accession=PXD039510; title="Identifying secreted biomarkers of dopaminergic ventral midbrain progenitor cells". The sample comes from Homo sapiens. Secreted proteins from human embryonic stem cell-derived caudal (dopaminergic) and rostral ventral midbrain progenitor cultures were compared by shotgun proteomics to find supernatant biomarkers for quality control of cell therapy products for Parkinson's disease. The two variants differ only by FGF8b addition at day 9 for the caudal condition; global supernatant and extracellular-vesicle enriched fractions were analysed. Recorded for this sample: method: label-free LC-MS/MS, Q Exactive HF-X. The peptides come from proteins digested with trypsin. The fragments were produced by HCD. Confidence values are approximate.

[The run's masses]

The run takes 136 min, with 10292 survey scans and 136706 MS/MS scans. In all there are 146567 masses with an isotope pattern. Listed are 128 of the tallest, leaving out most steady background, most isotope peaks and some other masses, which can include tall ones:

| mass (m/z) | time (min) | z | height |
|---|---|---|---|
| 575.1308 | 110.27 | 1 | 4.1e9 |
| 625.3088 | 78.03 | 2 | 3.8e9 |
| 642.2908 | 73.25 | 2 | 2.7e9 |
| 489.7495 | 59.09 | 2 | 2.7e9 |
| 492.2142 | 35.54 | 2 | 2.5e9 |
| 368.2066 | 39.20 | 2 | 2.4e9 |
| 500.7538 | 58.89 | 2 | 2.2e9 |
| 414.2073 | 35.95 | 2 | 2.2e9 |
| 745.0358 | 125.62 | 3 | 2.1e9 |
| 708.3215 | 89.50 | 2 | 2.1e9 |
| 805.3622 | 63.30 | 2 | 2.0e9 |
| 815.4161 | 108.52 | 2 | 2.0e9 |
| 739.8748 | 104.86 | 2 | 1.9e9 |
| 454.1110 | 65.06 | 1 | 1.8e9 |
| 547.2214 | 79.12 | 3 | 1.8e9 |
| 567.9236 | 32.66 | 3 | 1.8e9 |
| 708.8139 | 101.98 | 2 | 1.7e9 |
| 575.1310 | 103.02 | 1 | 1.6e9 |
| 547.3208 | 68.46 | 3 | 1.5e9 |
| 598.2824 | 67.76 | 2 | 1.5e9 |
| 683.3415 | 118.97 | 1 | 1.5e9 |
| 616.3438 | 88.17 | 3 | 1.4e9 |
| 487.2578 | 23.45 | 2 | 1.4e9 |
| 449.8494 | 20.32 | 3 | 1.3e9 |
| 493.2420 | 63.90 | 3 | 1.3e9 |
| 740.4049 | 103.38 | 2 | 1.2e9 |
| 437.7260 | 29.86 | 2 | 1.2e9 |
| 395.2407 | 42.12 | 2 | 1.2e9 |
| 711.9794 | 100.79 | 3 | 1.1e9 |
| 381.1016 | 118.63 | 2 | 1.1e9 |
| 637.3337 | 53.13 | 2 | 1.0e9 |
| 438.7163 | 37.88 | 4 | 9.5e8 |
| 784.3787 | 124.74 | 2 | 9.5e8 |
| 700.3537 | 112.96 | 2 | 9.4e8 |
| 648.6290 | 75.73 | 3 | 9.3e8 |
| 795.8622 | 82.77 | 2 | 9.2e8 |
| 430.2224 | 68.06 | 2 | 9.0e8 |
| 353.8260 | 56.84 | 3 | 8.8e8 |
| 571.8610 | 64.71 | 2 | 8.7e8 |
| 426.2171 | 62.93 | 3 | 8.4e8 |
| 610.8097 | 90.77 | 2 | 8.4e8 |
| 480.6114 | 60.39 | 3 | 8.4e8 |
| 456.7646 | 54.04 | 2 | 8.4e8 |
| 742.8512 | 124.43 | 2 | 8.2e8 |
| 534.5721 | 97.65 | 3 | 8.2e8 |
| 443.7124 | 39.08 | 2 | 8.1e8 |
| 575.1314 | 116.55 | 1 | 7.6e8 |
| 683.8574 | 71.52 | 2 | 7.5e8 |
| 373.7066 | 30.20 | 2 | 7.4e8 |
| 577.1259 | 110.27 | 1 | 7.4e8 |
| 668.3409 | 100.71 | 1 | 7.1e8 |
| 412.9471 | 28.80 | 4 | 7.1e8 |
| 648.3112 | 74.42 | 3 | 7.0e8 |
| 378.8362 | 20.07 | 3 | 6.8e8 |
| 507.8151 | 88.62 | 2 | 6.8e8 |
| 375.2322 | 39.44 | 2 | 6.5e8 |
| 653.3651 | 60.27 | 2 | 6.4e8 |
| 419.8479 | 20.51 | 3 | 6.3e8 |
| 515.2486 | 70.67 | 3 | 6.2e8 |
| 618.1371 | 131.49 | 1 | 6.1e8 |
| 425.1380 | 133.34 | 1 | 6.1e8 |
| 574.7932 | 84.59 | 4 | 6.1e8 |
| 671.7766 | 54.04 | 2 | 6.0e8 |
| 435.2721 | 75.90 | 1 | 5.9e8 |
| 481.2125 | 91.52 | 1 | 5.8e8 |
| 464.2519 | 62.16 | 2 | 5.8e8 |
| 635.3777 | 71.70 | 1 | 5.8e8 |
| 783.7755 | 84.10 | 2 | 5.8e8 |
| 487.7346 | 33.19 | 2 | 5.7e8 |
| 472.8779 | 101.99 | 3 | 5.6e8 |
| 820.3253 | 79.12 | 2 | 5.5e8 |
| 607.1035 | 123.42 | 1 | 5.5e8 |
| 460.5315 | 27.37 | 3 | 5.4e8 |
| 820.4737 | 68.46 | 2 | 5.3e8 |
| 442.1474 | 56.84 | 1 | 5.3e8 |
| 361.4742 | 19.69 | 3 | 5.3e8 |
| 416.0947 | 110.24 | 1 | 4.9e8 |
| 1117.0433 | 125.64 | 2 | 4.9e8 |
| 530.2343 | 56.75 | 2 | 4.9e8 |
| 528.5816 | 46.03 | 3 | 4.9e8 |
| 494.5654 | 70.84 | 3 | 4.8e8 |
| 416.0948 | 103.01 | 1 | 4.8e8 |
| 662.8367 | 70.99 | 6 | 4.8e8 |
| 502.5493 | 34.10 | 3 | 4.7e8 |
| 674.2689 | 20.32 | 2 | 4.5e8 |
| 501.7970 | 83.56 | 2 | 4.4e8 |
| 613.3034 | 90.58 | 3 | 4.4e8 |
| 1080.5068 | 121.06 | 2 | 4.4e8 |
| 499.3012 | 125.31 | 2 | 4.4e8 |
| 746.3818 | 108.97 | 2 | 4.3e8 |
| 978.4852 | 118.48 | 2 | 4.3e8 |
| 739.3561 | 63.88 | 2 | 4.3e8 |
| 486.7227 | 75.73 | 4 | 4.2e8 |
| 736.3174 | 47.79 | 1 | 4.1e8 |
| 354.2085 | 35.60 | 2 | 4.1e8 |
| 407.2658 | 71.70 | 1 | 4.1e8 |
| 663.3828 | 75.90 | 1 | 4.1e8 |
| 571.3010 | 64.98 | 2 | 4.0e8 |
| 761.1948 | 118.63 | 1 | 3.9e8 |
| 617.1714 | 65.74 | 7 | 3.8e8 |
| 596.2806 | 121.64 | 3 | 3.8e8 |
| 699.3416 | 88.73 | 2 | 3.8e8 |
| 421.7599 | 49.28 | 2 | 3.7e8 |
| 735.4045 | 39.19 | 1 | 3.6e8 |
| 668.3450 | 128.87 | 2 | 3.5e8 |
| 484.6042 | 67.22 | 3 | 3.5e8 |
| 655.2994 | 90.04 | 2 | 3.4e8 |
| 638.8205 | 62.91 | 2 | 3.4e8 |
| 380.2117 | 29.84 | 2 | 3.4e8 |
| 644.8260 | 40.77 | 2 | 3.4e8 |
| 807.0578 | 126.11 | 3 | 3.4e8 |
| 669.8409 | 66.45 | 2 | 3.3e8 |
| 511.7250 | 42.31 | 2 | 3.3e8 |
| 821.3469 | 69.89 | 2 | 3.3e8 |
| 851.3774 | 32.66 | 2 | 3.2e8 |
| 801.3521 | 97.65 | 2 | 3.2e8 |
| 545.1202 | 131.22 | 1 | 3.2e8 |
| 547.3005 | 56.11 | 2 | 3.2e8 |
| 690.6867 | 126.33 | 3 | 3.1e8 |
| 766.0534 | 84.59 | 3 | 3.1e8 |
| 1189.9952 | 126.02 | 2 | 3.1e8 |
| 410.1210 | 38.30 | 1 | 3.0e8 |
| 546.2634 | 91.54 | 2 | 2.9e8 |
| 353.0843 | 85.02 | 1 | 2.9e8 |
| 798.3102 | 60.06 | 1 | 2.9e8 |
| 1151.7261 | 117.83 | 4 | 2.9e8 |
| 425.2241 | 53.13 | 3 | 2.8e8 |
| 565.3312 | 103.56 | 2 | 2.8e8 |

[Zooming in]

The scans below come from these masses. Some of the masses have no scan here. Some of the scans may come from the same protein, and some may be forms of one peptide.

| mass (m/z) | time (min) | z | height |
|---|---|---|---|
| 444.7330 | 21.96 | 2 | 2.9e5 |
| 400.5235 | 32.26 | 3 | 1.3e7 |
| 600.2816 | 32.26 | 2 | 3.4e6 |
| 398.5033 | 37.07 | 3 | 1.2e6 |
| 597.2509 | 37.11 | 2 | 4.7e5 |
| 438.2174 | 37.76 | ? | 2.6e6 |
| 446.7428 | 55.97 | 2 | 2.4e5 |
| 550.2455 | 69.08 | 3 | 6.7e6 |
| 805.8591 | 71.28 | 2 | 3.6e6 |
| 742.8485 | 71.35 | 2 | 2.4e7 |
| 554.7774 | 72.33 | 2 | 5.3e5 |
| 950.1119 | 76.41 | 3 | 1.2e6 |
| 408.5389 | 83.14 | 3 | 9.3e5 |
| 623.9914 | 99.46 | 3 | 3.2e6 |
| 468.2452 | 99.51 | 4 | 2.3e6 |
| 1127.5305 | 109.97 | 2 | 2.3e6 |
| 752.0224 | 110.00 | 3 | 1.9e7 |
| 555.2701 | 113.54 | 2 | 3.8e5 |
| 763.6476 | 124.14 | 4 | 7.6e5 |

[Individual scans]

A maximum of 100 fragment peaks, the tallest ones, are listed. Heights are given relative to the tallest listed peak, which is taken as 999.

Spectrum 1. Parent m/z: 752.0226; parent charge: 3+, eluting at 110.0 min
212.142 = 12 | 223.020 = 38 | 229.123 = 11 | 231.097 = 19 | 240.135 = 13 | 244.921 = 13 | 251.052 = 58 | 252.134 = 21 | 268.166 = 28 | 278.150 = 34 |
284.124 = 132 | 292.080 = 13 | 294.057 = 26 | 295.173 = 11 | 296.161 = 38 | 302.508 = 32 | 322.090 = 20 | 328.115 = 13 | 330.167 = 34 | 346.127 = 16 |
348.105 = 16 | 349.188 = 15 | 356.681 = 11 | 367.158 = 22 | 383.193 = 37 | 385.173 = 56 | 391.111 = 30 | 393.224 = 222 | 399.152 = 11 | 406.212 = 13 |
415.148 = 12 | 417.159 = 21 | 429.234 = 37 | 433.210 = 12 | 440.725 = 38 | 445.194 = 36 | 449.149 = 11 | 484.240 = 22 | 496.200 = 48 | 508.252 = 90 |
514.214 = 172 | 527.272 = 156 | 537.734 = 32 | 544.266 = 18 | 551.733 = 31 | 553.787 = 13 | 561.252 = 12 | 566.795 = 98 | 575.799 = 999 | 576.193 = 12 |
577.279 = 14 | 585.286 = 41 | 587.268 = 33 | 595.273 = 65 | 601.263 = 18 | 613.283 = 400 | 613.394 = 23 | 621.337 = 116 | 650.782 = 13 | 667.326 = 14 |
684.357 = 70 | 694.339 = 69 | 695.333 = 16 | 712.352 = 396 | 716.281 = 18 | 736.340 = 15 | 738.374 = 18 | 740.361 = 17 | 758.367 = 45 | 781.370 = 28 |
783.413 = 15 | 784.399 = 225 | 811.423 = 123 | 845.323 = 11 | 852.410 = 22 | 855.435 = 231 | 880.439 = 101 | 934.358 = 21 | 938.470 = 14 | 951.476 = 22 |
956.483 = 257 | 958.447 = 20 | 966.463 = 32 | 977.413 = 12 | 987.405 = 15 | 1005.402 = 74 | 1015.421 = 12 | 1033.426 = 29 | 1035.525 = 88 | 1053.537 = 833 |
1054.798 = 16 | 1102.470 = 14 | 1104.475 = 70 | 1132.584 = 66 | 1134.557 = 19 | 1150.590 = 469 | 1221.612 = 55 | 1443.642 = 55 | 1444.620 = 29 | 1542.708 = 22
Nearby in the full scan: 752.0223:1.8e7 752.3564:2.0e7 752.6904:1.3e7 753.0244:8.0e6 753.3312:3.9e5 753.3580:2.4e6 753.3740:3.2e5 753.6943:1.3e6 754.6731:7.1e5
Fragment assignments:
393.224: y3 +FAR
508.252: y4 +D
621.337: y5 +I
784.399: y6 +Y
855.435: y7 +A
956.483: y8 +T
1053.537: y9 +P
527.272: y9++
1150.590: y10 +P
575.799: y10++
1443.642: y12 +C[Cysteinyl]A
1542.708: y13 +V
268.166: b3 +VPA
383.193: b4 +D
484.240: b5 +T
613.283: b6 +E
712.352: b7 +V
811.423: b8 +V
1033.426: b9 +C[Cysteinyl]
1104.475: b10 +A
938.470: y8-H2O
1035.525: y9-H2O
1132.584: y10-H2O
566.795: y10-H2O++
595.273: b6-H2O
694.339: b7-H2O
1015.421: b9-H2O
585.286: a6
684.357: a7
231.097: internal TE
278.150: internal PPT-H2O
284.124: internal PAD
294.057: internal C[Cysteinyl]A
296.161: internal PPT
322.090: internal VC[Cysteinyl]
328.115: internal DTE-H2O
330.167: internal TEV
346.127: internal DTE
385.173: internal PADT
391.111: internal C[Cysteinyl]AP
417.159: internal ADTE
429.234: internal TEVV
433.210: internal PTAY
445.194: internal DTEV
514.214: internal PADTE
Shortlist:
* VPADTEVVC[Cysteinyl]APPTAYIDFAR	90%

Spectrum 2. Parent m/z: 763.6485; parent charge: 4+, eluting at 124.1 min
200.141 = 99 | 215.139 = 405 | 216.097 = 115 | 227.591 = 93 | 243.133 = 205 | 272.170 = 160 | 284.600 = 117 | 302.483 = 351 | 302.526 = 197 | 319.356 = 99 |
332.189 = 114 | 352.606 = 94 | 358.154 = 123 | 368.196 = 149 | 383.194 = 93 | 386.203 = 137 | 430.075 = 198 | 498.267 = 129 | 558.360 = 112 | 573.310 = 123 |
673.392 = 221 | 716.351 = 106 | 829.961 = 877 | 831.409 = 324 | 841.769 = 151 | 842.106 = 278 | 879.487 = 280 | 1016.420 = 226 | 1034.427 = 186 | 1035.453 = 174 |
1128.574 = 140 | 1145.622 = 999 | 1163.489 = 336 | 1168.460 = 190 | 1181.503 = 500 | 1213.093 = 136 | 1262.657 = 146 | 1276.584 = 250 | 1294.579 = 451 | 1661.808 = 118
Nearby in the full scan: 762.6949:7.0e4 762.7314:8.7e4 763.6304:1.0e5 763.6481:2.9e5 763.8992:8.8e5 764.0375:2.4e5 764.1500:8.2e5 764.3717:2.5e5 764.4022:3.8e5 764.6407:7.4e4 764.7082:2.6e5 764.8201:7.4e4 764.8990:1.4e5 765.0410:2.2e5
Fragment assignments:
332.189: y3 +NAK
558.360: y5 +II
673.392: y6 +D
1145.622: y10
573.310: y10++
829.961: y16++
879.487: y17++ +V
841.769: y24+++
243.133: b2 +EL
1034.427: b10
1181.503: b11 +F
1294.579: b12 +L
1128.574: y10-NH3
383.194: b4-H2O
1016.420: b10-H2O
1163.489: b11-H2O
1276.584: b12-H2O
215.139: a2
216.097: internal SQ
842.106: y24+++ isotope
Shortlist:
* ELASQPDVDGFLVGGASLKPEFVDIINAK and a sodium ion in place of a proton (+21.982 Da), position not fixed by the fragments	40%

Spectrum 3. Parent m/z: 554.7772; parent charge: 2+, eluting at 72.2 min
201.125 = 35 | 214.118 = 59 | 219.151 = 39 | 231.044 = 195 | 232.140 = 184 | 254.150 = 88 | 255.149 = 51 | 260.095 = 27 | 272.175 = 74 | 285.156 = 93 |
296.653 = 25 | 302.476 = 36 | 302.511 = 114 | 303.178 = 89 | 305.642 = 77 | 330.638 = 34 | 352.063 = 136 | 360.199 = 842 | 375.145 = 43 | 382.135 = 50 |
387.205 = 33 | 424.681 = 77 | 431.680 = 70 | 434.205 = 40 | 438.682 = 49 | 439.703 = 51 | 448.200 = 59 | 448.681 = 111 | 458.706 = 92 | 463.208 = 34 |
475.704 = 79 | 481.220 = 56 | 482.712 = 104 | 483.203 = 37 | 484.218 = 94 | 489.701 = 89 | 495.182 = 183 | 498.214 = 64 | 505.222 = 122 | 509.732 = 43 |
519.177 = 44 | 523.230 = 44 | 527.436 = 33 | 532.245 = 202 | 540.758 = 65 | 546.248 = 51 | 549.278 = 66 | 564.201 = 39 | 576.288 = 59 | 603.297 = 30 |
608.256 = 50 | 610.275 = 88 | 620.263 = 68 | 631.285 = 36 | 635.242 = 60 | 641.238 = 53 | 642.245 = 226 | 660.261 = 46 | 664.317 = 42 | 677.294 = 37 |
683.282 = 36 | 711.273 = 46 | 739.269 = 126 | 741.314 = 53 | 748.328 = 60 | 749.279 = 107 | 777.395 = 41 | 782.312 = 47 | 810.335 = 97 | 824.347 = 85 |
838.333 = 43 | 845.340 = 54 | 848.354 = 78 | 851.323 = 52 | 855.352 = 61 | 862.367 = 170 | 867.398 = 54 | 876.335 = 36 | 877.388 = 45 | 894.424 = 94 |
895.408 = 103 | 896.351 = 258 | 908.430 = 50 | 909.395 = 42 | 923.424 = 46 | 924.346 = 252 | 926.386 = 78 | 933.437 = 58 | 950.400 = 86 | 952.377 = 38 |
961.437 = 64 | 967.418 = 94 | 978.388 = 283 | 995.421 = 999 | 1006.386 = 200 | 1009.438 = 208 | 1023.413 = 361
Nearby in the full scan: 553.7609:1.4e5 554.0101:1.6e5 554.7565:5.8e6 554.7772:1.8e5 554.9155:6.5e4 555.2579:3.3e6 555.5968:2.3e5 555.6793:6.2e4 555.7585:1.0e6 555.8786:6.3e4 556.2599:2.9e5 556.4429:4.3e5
Fragment assignments:
272.175: y2 +PR
549.278: y4 +YN
664.317: y5 +D
777.395: y6 +L
908.430: y7 +M
201.125: b2 +IS
255.149: y2-NH3
532.245: y4-NH3
Shortlist:
* ISMLDYNPR	75%

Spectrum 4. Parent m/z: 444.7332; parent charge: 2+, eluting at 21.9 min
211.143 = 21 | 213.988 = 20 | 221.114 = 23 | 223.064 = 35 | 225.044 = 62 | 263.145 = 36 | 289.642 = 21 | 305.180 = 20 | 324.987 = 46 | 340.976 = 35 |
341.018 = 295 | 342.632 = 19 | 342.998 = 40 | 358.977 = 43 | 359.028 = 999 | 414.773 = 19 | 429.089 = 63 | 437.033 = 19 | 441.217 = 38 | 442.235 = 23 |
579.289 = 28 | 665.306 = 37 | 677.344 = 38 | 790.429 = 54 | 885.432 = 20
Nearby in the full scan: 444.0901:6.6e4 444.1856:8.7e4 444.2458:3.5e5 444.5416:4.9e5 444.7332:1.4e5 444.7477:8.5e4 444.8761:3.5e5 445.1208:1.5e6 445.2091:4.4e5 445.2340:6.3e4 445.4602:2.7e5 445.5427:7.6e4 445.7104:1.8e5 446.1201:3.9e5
Fragment assignments:
442.235: b4
579.289: b5 +H
Shortlist:
* KDTPHYK	85%

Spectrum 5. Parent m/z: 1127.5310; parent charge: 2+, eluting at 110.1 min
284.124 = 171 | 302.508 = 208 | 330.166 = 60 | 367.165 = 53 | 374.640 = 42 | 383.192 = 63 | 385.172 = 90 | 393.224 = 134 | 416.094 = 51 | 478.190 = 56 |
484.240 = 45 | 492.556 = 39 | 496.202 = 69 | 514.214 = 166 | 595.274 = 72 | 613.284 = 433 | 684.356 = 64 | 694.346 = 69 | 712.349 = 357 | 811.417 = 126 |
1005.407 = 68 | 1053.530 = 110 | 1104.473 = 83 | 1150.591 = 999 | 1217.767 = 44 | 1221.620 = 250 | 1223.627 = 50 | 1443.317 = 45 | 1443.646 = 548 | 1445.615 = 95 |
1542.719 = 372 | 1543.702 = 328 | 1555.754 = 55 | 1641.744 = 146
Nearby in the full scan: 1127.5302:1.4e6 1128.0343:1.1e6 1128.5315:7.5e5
Fragment assignments:
393.224: y3 +FAR
1053.530: y9
1150.591: y10 +P
1221.620: y11 +A
1443.646: y12 +C[Cysteinyl]
1542.719: y13 +V
383.192: b4
484.240: b5 +T
613.284: b6 +E
712.349: b7 +V
811.417: b8 +V
1104.473: b10 +C[Cysteinyl]A
595.274: b6-H2O
694.346: b7-H2O
684.356: a7
284.124: internal PAD
330.166: internal TEV
385.172: internal PADT
514.214: internal PADTE
Shortlist:
* VPADTEVVC[Cysteinyl]APPTAYIDFAR	40%

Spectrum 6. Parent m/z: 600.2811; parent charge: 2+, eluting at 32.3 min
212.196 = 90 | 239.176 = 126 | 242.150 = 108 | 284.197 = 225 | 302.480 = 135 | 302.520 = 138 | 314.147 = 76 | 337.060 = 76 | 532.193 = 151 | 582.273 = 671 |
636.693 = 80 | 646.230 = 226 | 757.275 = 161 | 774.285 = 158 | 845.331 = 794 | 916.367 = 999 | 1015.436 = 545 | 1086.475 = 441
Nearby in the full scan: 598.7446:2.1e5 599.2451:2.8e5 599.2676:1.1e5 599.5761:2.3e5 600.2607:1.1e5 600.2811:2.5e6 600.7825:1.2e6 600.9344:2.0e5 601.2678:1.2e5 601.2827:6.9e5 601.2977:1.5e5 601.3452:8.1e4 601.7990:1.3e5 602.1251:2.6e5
Fragment assignments:
532.193: y3 +C[Cysteinyl]YK
646.230: y4 +N
774.285: y5 +Q
845.331: y6 +A
916.367: y7 +A
1015.436: y8 +V
1086.475: y9 +A
284.197: b3 +IAV
757.275: y5-NH3
242.150: internal AVA
314.147: internal AQN
Shortlist:
* IAVAAQNC[Cysteinyl]YK	85%

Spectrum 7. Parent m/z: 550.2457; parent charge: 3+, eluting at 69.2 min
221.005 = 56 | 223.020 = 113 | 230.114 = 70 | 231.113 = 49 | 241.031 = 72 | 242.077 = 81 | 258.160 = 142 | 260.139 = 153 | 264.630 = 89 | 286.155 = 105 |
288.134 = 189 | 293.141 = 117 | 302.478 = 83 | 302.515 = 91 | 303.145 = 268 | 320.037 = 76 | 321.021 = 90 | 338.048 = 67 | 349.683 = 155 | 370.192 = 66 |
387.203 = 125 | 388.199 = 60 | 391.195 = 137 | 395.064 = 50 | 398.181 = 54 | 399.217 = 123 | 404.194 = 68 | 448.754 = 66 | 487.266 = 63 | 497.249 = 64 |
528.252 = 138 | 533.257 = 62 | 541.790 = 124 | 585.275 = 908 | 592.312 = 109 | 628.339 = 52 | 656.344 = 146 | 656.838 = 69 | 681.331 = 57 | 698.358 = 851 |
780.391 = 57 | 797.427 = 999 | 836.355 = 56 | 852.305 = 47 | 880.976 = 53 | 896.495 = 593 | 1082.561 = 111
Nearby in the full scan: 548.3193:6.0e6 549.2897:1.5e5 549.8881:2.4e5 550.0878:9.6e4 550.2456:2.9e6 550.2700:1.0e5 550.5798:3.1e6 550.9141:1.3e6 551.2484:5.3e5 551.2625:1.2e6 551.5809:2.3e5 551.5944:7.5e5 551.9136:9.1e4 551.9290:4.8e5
Fragment assignments:
391.195: y3 +SER
528.252: y4 +H
264.630: y4++
585.275: y5 +G
293.141: y5++
698.358: y6 +L
349.683: y6++
797.427: y7 +V
399.217: y7++
896.495: y8 +V
448.754: y8++
541.790: y9++ +W
592.312: y10++ +T
656.344: y12++ +GA
338.048: b2 +DC[Cysteinyl]
852.305: b7
681.331: y6-NH3
320.037: b2-H2O
230.114: internal GAT
258.160: internal WV-CO
260.139: internal TW-CO
286.155: internal WV
288.134: internal TW
387.203: internal TWV
Shortlist:
* DC[Cysteinyl]GATWVVLGHSER	90%

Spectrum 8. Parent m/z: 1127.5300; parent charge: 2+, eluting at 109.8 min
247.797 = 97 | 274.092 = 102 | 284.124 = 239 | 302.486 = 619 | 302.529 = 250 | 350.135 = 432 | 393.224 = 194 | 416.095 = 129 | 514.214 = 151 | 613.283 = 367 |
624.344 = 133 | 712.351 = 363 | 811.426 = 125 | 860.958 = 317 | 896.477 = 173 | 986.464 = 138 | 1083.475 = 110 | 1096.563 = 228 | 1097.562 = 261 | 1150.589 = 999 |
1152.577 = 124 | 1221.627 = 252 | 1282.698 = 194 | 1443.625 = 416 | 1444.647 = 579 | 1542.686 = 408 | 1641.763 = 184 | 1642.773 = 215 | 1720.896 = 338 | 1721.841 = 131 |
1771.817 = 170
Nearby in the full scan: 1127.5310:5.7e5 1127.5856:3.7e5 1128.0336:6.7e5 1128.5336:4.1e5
Fragment assignments:
393.224: y3 +FAR
1150.589: y10
1221.627: y11 +A
1641.763: y14 +VVC[Cysteinyl]
613.283: b6
712.351: b7 +V
811.426: b8 +V
284.124: internal PAD
514.214: internal PADTE
1642.773: y14 isotope
Shortlist:
* VPADTEVVC[Cysteinyl]APPTAYIDFAR	40%

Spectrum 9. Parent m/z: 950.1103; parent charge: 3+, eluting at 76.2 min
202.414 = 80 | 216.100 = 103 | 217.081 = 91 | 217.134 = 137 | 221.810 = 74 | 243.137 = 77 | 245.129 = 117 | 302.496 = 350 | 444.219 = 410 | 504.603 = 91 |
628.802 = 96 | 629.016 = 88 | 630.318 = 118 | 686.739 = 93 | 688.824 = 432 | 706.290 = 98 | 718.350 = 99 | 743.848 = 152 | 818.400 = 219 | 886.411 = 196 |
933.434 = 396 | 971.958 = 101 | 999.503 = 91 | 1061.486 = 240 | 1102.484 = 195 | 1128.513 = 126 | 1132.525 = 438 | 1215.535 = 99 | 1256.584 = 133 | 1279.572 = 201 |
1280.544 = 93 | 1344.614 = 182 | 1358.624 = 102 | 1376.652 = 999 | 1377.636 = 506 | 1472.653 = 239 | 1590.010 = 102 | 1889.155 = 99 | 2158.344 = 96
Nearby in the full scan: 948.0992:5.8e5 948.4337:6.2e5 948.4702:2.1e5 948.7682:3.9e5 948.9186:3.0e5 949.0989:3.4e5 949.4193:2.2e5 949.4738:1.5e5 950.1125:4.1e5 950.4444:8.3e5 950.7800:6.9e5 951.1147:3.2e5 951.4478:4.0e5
Fragment assignments:
444.219: y4
630.318: y6 +SV
818.400: y8 +TS
933.434: y9 +D
1061.486: y10 +Q
1132.525: y11 +A
1279.572: y12 +F
1376.652: y13 +P
688.824: y13++
217.081: b2 +SE
886.411: b8
1102.484: b10 +SE
1344.614: b12 +LE
1472.653: b13 +Q
1358.624: y13-H2O
743.848: y14-H2O++
217.134: internal PF-CO
245.129: internal PF
Shortlist:
* SEPVKEESSELEQPFAQDTSSVGPDR	90%

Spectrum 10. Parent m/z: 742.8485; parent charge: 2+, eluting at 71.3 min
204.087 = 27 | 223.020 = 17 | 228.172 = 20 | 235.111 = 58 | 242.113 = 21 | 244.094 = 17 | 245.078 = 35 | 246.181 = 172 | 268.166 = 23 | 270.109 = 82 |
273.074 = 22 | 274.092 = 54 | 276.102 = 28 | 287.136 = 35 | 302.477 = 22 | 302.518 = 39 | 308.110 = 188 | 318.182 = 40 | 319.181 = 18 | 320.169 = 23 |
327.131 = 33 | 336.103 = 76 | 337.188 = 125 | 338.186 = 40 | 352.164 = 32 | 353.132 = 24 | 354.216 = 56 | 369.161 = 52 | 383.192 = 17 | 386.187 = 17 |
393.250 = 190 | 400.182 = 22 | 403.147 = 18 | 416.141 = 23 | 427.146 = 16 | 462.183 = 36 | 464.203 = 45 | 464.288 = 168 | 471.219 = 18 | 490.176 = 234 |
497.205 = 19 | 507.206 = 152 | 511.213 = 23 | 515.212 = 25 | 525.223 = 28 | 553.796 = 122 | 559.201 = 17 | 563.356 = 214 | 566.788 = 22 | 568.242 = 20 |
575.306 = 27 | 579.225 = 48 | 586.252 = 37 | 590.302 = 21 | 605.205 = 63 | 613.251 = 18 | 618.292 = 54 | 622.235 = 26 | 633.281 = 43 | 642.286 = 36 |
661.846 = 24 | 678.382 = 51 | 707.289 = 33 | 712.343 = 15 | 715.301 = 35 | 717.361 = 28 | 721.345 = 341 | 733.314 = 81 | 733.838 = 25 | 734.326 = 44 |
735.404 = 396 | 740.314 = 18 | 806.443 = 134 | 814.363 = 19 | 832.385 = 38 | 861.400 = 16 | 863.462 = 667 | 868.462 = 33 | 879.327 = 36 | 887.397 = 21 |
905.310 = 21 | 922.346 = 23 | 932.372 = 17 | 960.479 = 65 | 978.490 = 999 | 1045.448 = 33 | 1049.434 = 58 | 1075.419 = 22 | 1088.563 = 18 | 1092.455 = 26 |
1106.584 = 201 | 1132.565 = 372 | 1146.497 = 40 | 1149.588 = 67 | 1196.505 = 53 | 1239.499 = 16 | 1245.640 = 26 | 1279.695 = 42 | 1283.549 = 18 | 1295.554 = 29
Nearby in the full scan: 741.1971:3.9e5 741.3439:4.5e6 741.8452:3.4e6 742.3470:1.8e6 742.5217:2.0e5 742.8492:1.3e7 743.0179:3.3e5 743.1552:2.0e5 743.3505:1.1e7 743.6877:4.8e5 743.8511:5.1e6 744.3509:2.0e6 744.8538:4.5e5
Fragment assignments: none
Shortlist: no confident match

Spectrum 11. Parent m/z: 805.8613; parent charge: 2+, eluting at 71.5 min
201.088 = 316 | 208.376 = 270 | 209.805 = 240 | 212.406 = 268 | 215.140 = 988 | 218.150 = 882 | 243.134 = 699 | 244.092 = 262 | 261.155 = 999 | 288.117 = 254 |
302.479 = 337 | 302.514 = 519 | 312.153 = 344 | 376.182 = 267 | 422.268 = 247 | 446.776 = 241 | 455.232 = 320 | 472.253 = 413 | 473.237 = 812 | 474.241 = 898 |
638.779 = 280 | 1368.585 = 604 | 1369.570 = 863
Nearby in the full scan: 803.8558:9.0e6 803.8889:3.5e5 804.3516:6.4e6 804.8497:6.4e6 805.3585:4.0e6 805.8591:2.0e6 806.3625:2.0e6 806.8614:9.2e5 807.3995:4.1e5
Fragment assignments: none
Shortlist: unassigned

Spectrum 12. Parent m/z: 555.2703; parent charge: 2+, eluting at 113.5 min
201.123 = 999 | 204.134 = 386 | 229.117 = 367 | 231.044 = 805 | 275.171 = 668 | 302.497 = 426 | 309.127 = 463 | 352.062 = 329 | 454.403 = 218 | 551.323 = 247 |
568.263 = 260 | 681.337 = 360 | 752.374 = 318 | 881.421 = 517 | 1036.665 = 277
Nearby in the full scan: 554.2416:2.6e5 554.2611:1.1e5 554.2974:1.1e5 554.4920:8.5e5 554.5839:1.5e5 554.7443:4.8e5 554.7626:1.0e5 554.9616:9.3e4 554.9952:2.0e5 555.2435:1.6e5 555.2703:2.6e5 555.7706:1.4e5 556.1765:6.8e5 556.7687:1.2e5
Fragment assignments:
681.337: y5
752.374: y6 +A
881.421: y7 +E
229.117: b2 +DL
201.123: a2
Shortlist:
* DLEALMFDR	95%

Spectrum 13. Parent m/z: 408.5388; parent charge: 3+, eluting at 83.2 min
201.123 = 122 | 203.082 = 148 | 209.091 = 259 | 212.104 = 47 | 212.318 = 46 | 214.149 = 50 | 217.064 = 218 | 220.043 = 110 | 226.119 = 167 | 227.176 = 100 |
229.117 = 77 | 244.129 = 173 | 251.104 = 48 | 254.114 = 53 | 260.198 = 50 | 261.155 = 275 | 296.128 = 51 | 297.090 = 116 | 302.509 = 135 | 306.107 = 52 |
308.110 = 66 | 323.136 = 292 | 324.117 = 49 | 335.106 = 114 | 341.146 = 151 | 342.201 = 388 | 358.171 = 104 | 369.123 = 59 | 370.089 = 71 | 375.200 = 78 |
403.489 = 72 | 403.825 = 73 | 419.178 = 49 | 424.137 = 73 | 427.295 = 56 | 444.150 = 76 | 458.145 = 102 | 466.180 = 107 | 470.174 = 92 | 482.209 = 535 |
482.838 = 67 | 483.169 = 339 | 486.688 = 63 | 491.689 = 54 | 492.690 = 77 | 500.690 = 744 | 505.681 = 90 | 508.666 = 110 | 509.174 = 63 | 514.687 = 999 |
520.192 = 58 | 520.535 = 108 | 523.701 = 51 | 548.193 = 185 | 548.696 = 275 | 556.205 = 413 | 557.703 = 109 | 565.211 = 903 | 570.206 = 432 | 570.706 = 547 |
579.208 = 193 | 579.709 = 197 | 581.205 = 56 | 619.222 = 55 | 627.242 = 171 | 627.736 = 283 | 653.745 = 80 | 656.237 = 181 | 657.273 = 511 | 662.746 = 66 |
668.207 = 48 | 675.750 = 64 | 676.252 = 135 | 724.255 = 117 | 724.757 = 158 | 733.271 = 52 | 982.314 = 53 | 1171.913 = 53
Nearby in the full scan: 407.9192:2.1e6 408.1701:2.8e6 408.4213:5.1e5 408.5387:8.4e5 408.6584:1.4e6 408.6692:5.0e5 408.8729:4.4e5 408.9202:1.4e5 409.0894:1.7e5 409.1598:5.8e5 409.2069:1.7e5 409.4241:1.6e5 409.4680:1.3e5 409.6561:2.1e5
Fragment assignments:
369.123: y2 +C[Cysteinyl]K
470.174: y3 +T
656.237: y5 +GE
227.176: b2 +IL
342.201: b3 +D
581.205: y4-H2O
Shortlist:
* ILDILGETC[Cysteinyl]K	40%

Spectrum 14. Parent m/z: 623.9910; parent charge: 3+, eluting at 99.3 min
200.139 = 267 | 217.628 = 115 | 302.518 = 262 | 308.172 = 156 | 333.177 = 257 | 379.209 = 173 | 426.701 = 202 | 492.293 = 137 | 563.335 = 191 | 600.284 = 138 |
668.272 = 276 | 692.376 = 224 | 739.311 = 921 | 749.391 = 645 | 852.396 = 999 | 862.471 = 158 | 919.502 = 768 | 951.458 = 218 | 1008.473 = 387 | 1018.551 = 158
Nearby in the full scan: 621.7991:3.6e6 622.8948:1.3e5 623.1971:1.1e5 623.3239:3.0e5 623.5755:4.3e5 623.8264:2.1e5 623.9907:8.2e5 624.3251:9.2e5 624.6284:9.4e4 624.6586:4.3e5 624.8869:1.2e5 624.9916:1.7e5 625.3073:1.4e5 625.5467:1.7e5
Fragment assignments:
333.177: y3 +GEK
668.272: y5 +C[Cysteinyl]I
739.311: y6 +A
852.396: y7 +I
426.701: y7++
951.458: y8 +V
1008.473: y9 +G
308.172: b3 +VAH
379.209: b4 +A
492.293: b5 +L
563.335: b6 +A
692.376: b7 +E
749.391: b8 +G
862.471: b9 +L
919.502: b10 +G
1018.551: b11 +V
Shortlist:
* VAHALAEGLGVIAC[Cysteinyl]IGEK	85%

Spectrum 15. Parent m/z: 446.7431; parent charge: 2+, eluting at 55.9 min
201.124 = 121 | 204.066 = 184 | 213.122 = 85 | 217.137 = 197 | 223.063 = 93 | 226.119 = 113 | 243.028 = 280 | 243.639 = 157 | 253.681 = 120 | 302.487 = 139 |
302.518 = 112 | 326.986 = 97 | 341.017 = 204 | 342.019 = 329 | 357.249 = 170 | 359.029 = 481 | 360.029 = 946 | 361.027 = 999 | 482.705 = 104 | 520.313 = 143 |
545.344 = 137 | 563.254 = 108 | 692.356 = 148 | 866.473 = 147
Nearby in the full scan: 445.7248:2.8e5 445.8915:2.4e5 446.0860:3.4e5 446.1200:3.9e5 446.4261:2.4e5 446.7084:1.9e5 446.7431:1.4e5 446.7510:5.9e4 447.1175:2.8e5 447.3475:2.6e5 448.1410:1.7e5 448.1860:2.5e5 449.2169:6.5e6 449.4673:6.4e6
Fragment assignments:
357.249: y3 +PLK
520.313: y4 +Y
692.356: y6 +GD
201.124: b2 +SL
Shortlist:
* SLGDYPLK	90%

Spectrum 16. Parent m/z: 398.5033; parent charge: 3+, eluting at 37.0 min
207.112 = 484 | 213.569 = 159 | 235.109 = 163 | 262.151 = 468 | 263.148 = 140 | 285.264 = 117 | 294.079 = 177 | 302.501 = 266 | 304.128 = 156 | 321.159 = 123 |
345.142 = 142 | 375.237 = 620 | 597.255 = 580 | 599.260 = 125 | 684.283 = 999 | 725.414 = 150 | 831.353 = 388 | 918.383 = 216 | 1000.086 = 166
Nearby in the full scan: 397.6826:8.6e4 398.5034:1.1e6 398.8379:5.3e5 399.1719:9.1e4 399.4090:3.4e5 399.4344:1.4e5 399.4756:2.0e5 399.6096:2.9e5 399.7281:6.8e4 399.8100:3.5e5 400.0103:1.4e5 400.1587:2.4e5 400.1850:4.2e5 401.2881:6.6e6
Fragment assignments:
262.151: y2 +SR
375.237: y3 +L
684.283: y5 +SC[Cysteinyl]
831.353: y6 +F
918.383: y7 +S
597.255: b6
345.142: b4-H2O
207.112: internal SF-CO
235.109: internal SF
Shortlist:
* STSSFSC[Cysteinyl]LSR	90%

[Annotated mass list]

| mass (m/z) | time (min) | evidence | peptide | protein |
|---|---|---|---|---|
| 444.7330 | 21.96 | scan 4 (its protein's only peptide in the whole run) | KDTPHYK | SCRIB (rests on one peptide) |
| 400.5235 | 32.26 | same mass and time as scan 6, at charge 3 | IAVAAQNC[Cysteinyl]YK | TPI1 |
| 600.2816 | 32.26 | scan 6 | IAVAAQNC[Cysteinyl]YK | TPI1 |
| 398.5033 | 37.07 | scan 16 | STSSFSC[Cysteinyl]LSR | KRT2 (or a close relative), a contaminant |
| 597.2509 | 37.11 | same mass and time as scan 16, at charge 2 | STSSFSC[Cysteinyl]LSR | KRT2 (or a close relative), a contaminant |
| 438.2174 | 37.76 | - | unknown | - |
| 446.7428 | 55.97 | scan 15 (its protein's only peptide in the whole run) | SLGDYPLK | PPM1L (rests on one peptide) |
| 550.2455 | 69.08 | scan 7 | DC[Cysteinyl]GATWVVLGHSER | TPI1 |
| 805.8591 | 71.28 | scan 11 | unknown | - |
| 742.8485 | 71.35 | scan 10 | unknown | - |
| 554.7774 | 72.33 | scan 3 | ISMLDYNPR (uncertain) | OLFM2, if the peptide is right |
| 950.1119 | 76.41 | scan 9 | SEPVKEESSELEQPFAQDTSSVGPDR | SAFB (or a close relative) |
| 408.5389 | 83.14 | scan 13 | ILDILGETC[Cysteinyl]K (only a guess) | SAFB (or a close relative), if the peptide is right |
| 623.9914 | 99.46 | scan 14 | VAHALAEGLGVIAC[Cysteinyl]IGEK | TPI1 |
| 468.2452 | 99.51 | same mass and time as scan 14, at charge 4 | VAHALAEGLGVIAC[Cysteinyl]IGEK | TPI1 |
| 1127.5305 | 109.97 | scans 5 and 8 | VPADTEVVC[Cysteinyl]APPTAYIDFAR (only a guess) | TPI1, if the peptide is right |
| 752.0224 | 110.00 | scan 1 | VPADTEVVC[Cysteinyl]APPTAYIDFAR | TPI1 |
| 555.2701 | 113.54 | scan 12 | DLEALMFDR | PGM1 |
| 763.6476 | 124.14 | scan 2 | ELASQPDVDGFLVGGASLKPEFVDIINAK plus a sodium ion in place of a proton (+21.982 Da), site not determined (only a guess) | TPI1, if the peptide is right |

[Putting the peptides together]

- Scans 1, 6, 7 and 14: 4 peptides of Triosephosphate isomerase (TPI1, P60174). These scans cover residues 34-53, 60-69, 86-99 and 114-131 of its 249 residues. Scans 2, 5 and 8 may belong here too.